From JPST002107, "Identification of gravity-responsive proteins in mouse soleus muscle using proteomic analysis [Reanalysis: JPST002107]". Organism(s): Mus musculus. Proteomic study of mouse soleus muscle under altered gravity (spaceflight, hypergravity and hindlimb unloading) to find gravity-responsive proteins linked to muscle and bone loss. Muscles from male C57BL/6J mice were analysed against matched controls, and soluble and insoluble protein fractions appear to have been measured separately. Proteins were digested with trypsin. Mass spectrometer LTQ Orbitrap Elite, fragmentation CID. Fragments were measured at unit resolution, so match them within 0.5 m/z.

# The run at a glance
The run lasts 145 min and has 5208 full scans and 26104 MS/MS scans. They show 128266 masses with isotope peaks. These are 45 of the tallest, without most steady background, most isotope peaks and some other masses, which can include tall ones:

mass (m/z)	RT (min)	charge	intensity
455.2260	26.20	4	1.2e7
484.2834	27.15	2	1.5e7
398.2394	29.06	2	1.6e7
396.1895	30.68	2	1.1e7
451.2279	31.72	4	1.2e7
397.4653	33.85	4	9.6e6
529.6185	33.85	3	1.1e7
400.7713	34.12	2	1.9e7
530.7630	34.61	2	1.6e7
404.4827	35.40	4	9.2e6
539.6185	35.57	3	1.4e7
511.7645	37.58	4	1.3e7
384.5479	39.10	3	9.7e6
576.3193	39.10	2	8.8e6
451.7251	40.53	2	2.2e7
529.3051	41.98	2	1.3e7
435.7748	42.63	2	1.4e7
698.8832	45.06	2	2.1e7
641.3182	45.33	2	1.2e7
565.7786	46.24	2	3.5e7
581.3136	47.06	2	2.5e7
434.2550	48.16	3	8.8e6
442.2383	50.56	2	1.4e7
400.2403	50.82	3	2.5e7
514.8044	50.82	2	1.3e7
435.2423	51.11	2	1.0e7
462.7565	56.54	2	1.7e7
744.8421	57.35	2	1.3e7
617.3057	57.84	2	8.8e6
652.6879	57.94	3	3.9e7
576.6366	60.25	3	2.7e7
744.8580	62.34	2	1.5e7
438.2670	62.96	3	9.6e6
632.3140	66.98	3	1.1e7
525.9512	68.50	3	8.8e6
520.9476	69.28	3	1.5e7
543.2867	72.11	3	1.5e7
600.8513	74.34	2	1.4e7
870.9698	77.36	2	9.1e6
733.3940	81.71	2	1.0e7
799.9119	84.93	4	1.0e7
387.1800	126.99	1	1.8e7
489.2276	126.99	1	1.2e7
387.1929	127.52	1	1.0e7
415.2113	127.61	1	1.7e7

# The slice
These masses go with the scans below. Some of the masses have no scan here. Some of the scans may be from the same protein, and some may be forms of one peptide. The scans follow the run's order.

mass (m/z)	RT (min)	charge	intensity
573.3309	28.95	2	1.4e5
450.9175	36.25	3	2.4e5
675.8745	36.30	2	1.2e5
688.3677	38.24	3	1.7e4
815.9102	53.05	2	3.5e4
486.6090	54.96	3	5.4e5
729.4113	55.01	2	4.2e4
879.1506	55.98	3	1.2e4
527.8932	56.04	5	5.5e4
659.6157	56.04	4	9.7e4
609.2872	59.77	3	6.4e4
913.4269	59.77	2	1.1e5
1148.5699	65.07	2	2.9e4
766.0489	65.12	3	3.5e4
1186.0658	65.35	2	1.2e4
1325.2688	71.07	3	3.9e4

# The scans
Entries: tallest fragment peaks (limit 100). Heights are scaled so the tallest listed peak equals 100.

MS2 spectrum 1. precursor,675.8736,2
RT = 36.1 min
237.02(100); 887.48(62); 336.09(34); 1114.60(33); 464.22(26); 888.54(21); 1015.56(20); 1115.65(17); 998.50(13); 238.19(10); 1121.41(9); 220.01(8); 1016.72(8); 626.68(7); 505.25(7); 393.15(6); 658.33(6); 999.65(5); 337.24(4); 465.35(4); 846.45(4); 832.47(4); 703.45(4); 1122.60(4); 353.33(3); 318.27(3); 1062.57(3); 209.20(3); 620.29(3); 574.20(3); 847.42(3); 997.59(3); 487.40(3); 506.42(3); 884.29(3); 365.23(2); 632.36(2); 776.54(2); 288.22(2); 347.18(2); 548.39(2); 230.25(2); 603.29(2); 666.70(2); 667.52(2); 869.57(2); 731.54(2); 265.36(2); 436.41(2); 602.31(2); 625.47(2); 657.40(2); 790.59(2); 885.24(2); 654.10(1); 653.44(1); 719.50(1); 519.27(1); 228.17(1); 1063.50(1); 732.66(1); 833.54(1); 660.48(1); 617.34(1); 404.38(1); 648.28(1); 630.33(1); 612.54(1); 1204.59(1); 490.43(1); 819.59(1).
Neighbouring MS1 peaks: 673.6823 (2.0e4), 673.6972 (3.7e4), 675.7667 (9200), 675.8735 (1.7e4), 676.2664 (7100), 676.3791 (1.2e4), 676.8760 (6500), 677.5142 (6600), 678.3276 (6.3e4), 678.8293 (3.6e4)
Peak identities:
505.25 y5
620.29 y6 +D
887.48 y9 +PAV
1015.56 y10 +Q
1114.60 y11 +V
237.02 b2 +VH
336.09 b3 +V
464.22 b4 +Q
632.36 b6 +PA
846.45 b8 +VD
487.40 y5-H2O
997.59 y10-H2O
998.50 y10-NH3
220.01 b2-NH3
318.27 b3-H2O
209.20 a2
703.45 a7
465.35 b4 isotope
506.42 y5 isotope
847.42 b8 isotope
888.54 y9 isotope
999.65 y10-NH3 isotope
1016.72 y10 isotope
1115.65 y11 isotope
Likeliest peptide: VHVQPAVDTSGIK (secure)
From: Filamin-C (Flnc, Q8VHX6)

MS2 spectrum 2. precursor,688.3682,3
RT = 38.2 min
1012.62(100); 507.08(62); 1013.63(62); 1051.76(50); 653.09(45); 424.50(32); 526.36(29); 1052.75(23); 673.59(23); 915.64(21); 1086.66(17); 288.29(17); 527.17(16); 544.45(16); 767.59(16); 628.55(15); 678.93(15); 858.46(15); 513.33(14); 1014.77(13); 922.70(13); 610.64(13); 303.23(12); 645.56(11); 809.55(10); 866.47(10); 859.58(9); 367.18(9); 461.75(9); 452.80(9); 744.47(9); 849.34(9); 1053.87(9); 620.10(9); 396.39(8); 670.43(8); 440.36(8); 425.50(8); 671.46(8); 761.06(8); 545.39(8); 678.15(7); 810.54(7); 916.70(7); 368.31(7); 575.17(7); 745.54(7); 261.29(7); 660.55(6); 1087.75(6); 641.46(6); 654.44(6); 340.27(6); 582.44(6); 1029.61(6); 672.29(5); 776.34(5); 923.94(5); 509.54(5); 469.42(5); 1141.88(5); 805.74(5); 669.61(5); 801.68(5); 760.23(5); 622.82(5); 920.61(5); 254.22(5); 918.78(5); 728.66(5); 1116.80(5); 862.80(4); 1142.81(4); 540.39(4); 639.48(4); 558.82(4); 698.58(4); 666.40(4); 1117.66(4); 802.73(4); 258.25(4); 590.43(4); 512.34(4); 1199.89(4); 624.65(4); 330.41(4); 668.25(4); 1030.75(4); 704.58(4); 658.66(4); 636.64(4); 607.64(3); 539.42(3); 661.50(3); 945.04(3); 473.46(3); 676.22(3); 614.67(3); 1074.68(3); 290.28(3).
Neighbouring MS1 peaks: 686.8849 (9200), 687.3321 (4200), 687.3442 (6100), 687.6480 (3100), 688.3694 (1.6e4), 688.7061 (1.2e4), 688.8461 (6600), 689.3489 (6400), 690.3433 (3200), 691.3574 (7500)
Peak identities:
473.46 y4
544.45 y5 +A
673.59 y6 +E
744.47 y7 +A
858.46 y9 +GG
915.64 y10 +G
1012.62 y11 +P
507.08 y11++
849.34 y16++
254.22 b2 +RP
809.55 b6
922.70 b7 +L
1051.76 b8 +E
660.55 b12++
526.36 b8++ or y5-H2O
545.39 y5 isotope
859.58 y9 isotope
916.70 y10 isotope
1013.63 y11 isotope
1052.75 b8 isotope
Likeliest peptide: RPIPC[+57.0215]K[+57.0215]LEPGGGAEAQAVR (uncertain); or [+57.0215]-RPIPC[+57.0215]KLEPGGGAEAQAVR (outside chance)
From: Filamin-C (Flnc, Q8VHX6), if the peptide is right

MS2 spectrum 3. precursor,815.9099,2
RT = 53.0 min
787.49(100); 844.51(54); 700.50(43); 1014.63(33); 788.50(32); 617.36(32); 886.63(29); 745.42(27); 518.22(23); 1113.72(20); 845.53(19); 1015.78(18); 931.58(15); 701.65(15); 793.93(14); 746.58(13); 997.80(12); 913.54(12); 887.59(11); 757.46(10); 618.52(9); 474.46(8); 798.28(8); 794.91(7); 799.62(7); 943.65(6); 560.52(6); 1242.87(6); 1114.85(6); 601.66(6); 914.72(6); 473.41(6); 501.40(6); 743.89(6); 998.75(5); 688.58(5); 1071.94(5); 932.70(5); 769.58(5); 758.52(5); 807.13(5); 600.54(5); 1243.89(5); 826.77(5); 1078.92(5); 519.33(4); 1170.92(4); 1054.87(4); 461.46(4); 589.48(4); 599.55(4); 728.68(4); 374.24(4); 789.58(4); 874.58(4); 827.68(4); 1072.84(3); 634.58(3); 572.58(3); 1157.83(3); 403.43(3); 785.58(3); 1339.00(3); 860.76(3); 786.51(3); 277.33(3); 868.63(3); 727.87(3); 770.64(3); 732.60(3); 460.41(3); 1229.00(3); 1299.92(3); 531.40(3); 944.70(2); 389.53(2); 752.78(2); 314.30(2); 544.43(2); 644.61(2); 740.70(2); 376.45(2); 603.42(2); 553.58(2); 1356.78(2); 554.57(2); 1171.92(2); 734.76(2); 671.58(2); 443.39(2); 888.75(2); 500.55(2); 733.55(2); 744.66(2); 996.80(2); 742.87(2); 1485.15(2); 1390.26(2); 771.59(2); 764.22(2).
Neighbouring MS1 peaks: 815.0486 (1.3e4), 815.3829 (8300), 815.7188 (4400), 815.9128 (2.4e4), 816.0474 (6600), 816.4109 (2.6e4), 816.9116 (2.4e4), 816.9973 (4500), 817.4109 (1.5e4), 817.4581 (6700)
Peak identities:
403.43 y4
474.46 y5 +A
603.42 y6 +E
700.50 y7 +P
787.49 y8 +S
886.63 y9 +V
1014.63 y10 +Q
1113.72 y11 +V
1242.87 y12 +E
518.22 b4
617.36 b5 +V
745.42 b6 +Q
844.51 b7 +V
931.58 b8 +S
1356.78 b13
769.58 y8-H2O
868.63 y9-H2O
913.54 b8-H2O
589.48 a5
519.33 b4 isotope
618.52 b5 isotope
701.65 y7 isotope
746.58 b6 isotope
770.64 y8-H2O isotope
788.50 y8 isotope
845.53 b7 isotope
887.59 y9 isotope
914.72 b8-H2O isotope
932.70 b8 isotope
1015.78 y10 isotope
1114.85 y11 isotope
1243.89 y12 isotope
Likeliest peptide: [+57.0215]-SPFEVQVSPEAGAQK (probable)
From: Filamin-C (Flnc, Q8VHX6)

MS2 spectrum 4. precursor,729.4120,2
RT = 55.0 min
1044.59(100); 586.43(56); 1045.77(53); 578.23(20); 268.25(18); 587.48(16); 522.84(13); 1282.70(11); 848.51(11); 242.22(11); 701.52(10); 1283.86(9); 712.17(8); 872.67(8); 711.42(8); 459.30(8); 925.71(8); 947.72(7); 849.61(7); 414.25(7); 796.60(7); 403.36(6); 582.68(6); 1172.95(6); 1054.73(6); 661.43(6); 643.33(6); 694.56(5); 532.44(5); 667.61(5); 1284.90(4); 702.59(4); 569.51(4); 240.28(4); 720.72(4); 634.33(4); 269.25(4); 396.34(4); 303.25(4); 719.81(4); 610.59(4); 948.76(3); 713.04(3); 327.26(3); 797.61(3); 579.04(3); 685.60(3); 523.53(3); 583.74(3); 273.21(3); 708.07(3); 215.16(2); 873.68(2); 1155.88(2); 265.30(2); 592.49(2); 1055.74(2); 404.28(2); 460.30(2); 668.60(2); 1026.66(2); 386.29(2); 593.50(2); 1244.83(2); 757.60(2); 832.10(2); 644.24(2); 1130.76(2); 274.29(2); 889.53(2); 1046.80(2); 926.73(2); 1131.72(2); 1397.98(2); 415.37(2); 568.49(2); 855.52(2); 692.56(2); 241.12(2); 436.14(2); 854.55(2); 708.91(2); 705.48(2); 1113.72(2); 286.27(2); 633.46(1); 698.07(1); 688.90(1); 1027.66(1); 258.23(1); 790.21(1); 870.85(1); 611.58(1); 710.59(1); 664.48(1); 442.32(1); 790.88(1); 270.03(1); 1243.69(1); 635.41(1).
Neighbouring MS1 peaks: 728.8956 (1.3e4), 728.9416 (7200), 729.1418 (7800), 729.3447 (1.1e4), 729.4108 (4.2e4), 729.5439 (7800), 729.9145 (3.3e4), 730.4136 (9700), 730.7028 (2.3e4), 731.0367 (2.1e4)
Peak identities:
586.43 y5
701.52 y6 +D
848.51 y7 +F
947.72 y8 +V
1044.59 y9 +P
522.84 y9++
1172.95 y10 +Q
414.25 b4
610.59 b6 +PV
872.67 b8 +FD
569.51 y5-NH3
1026.66 y9-H2O
1155.88 y10-NH3
578.23 y10-H2O++
268.25 b3-H2O
396.34 b4-H2O
592.49 b6-H2O
720.72 prec-H2O++
415.37 b4 isotope
587.48 y5 isotope
611.58 b6 isotope
702.59 y6 isotope
849.61 y7 isotope
873.68 b8 isotope
948.76 y8 isotope
1045.77 y9 isotope
Likeliest peptide: ATIQPVFDPSKVR (secure)
From: Filamin-C (Flnc, Q8VHX6)

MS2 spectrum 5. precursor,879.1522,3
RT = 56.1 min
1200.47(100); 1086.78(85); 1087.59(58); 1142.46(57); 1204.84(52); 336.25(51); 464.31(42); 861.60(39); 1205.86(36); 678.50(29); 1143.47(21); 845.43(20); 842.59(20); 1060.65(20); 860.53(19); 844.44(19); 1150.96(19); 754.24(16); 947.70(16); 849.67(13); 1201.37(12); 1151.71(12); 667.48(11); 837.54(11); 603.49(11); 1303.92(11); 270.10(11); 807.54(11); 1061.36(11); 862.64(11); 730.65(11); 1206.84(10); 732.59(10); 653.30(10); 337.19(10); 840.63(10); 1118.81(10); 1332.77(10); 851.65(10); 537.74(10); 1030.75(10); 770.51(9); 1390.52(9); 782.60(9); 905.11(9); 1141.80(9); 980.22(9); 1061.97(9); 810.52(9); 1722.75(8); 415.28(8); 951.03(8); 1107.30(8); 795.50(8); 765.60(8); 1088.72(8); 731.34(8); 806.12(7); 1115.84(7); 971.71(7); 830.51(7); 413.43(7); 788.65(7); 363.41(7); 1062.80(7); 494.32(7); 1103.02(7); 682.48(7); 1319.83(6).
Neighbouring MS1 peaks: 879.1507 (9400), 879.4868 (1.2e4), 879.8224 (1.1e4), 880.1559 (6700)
Peak identities:
678.50 y6
807.54 y7 +E
1060.65 y10 +PGV
1303.92 y13 +VSG
845.43 y17++
1086.78 y22++
1150.96 y23++ +Q
1200.47 y24++ +V
336.25 b3 +VHV
464.31 b4 +Q
947.70 b9
1332.77 b13
788.65 b16++ +VSG
1141.80 y23-H2O++
1204.84 y12 or b12
Likeliest peptide: VHVQPAVDTSGIKVSGPGVEPHGVLR (probable)
From: Filamin-C (Flnc, Q8VHX6)

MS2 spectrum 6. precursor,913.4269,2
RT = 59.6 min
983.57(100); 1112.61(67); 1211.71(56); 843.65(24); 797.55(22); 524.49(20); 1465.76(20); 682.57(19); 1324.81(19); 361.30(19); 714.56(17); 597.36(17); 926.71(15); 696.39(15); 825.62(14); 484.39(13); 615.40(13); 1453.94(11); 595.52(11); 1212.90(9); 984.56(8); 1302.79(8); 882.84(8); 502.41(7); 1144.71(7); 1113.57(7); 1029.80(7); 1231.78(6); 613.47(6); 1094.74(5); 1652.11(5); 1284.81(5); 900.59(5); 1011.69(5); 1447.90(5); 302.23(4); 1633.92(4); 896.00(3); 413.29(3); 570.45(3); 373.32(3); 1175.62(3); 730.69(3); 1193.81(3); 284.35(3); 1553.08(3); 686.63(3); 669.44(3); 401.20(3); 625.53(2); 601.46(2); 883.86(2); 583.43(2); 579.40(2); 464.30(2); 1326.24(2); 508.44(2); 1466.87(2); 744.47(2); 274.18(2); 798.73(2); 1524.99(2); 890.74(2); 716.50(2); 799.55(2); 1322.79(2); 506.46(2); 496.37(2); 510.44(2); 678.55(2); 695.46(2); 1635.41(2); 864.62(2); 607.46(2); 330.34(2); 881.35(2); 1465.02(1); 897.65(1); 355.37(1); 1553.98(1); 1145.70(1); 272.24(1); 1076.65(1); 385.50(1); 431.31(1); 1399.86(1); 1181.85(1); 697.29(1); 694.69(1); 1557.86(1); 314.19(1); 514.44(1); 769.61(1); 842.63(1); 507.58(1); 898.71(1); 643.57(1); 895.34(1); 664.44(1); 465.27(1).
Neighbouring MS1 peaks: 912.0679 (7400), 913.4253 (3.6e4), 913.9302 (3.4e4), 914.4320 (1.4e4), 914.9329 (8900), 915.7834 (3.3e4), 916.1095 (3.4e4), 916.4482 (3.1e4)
Peak identities:
361.30 y3 +SVR
524.49 y4 +Y
595.52 y5 +A
682.57 y6 +S
797.55 y7 +D
926.71 y8 +E
983.57 y9 +G
1112.61 y10 +E
1211.71 y11 +V
1324.81 y12 +I
1453.94 y13 +E
302.23 b3 +TEA
373.32 b4 +A
502.41 b5 +E
615.40 b6 +I
714.56 b7 +V
843.65 b8 +E
900.59 b9 +G
1029.80 b10 +E
1144.71 b11 +D
1231.78 b12 +S
1302.79 b13 +A
1465.76 b14 +Y
1094.74 y10-H2O
1193.81 y11-H2O
284.35 b3-H2O
484.39 b5-H2O
825.62 b8-H2O
1011.69 b10-H2O
1284.81 b13-H2O
1447.90 b14-H2O
1633.92 b16-H2O
686.63 a7
597.36 b6-H2O or y11-H2O++
798.73 y7 isotope
984.56 y9 isotope
1113.57 y10 isotope
1145.70 b11 isotope
1212.90 y11 isotope
1466.87 b14 isotope
Likeliest peptide: TEAAEIVEGEDSAYSVR (secure)
From: Filamin-C (Flnc, Q8VHX6)

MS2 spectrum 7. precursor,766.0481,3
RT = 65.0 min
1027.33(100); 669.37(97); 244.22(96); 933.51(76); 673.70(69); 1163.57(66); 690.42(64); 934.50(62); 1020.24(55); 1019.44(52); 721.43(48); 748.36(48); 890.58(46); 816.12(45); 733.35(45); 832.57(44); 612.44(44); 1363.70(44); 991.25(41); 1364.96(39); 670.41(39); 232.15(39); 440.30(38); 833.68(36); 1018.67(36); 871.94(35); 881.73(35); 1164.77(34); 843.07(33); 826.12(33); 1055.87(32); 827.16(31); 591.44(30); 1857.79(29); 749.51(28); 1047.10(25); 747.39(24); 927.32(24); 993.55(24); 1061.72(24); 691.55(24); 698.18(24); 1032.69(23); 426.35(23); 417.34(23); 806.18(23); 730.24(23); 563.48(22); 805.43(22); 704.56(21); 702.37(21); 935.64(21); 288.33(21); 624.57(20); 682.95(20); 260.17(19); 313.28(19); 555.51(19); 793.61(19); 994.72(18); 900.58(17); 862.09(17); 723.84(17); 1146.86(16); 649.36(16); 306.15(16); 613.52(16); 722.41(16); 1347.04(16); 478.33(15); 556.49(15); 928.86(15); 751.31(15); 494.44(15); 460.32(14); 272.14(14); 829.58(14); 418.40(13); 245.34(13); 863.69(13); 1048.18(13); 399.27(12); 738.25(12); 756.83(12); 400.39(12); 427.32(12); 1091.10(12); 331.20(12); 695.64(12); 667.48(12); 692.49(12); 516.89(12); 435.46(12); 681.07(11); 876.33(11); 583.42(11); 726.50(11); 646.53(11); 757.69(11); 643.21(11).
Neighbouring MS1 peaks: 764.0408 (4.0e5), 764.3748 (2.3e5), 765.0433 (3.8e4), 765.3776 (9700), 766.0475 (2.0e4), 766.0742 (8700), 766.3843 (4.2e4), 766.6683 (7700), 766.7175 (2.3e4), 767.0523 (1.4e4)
Peak identities:
244.22 y2 +PK
440.30 y4 +PV
612.44 y6 +GD
669.37 y7 +G
832.57 y8 +Y
933.51 y9 +T
1032.69 y10 +V
516.89 y10++
748.36 b7
993.55 b9 +NM
1163.57 b11 +AV
1363.70 b13 +TV
733.35 b14++ +T
843.07 b16++ +YG
928.86 b18++ +GD
1027.33 b20++ +PV
805.43 b15-H2O++
613.52 y6 isotope
670.41 y7 isotope
749.51 b7 isotope
994.72 b9 isotope
1164.77 b11 isotope
Likeliest peptide: YTAVQQGNMAVTVTYGGDPVPK (secure)
From: Filamin-C (Flnc, Q8VHX6)

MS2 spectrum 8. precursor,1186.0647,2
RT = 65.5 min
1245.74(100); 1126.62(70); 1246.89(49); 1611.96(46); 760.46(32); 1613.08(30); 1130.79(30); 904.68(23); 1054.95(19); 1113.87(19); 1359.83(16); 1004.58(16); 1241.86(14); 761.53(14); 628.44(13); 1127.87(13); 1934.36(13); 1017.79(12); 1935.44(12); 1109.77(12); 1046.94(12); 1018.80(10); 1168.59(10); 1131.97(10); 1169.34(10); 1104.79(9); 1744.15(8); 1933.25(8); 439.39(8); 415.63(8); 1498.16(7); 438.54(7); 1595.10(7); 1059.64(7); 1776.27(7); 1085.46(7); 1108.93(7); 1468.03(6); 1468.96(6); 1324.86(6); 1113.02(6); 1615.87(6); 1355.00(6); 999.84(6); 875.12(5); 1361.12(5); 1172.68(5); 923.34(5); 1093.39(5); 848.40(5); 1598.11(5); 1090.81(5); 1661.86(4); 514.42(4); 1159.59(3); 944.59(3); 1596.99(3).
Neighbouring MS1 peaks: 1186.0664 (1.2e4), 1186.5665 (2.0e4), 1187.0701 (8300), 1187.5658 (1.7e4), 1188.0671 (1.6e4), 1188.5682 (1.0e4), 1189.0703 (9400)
Peak identities:
760.46 y6
1126.62 y9 +NHD
1241.86 y10 +D
1355.00 y11 +I
1468.03 y12 +I
1596.99 y13 +E
1744.15 y14 +F
1093.39 y18++
628.44 b6
904.68 b8 +FE
1017.79 b9 +I
1130.79 b10 +I
1245.74 b11 +D
1359.83 b12 +N
1611.96 b14 +HD
1109.77 y9-NH3
761.53 y6 isotope
1131.97 b10 isotope
1246.89 b11 isotope
1613.08 b14 isotope
Likeliest peptide: GEAVRDFEIIDNHDYSYTVK (secure)
From: Filamin-C (Flnc, Q8VHX6)

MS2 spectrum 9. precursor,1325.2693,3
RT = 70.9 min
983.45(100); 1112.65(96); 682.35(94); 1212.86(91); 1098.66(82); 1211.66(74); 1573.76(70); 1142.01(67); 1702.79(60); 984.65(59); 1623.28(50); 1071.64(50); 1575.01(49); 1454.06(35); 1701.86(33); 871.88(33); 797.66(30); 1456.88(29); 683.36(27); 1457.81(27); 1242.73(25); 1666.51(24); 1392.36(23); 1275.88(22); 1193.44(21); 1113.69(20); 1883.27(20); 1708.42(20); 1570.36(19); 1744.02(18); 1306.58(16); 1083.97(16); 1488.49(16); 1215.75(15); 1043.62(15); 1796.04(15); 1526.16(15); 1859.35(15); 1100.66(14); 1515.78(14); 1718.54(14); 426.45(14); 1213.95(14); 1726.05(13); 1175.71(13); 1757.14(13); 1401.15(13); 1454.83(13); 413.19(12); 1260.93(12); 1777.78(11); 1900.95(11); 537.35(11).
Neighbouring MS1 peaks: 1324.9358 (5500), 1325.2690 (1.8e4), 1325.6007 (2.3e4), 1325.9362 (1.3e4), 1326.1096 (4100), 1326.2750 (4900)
Peak identities: nothing assigned
Likeliest peptide: not identified

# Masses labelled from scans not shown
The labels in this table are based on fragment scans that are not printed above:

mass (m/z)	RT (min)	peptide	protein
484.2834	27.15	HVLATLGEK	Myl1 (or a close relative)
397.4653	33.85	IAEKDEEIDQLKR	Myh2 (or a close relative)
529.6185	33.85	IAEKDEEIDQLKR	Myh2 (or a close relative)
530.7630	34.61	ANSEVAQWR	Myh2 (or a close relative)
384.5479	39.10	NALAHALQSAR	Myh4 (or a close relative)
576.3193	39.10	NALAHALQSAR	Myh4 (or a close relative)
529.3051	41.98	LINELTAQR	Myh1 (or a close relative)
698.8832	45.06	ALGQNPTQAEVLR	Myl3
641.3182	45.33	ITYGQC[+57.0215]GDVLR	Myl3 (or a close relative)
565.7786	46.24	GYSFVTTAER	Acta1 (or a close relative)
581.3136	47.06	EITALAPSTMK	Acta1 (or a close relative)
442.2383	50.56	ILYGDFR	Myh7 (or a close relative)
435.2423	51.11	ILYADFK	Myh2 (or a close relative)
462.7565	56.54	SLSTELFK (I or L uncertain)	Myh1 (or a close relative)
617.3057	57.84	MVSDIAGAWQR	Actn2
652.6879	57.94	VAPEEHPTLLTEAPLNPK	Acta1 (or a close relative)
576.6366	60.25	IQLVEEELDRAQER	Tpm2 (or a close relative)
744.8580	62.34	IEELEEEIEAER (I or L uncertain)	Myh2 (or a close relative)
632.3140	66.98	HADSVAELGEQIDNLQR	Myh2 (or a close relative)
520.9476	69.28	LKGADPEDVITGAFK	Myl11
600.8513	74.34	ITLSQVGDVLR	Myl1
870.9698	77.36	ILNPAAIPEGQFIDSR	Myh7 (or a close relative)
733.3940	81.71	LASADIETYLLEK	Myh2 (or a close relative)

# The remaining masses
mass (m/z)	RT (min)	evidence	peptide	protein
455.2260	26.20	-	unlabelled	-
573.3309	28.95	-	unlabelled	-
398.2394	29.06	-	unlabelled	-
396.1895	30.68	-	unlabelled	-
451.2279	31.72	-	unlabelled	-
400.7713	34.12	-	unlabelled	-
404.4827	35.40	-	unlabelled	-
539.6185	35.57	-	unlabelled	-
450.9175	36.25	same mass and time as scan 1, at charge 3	VHVQPAVDTSGIK	Flnc
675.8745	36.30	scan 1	VHVQPAVDTSGIK	Flnc
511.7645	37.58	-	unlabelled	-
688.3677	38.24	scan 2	RPIPC[+57.0215]K[+57.0215]LEPGGGAEAQAVR (uncertain)	Flnc, if the peptide is right
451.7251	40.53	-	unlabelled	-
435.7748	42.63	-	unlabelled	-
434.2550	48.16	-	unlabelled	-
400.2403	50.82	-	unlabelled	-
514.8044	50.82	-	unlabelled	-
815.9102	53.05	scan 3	[+57.0215]-SPFEVQVSPEAGAQK	Flnc
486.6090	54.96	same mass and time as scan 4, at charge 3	ATIQPVFDPSKVR	Flnc
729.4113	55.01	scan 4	ATIQPVFDPSKVR	Flnc
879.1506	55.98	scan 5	VHVQPAVDTSGIKVSGPGVEPHGVLR	Flnc
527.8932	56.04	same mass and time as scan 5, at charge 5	VHVQPAVDTSGIKVSGPGVEPHGVLR	Flnc
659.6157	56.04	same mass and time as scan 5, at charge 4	VHVQPAVDTSGIKVSGPGVEPHGVLR	Flnc
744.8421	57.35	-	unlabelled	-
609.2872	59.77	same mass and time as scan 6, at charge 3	TEAAEIVEGEDSAYSVR	Flnc
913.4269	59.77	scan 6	TEAAEIVEGEDSAYSVR	Flnc
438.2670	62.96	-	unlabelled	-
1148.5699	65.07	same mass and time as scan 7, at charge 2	YTAVQQGNMAVTVTYGGDPVPK	Flnc
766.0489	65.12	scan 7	YTAVQQGNMAVTVTYGGDPVPK	Flnc
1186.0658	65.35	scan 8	GEAVRDFEIIDNHDYSYTVK	Flnc
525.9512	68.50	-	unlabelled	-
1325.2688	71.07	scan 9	unlabelled	-
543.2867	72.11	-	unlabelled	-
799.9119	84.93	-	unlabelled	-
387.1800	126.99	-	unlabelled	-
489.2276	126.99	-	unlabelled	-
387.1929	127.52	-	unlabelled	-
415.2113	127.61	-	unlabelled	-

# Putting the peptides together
- Scans 1, 3, 4, 5, 6, 7 and 8: 7 peptides of Filamin-C (Flnc, Q8VHX6). These scans cover residues 560-574, 913-954, 1148-1160, 1243-1268 and 2262-2278 of its 2726 residues. Scan 2 may belong here too.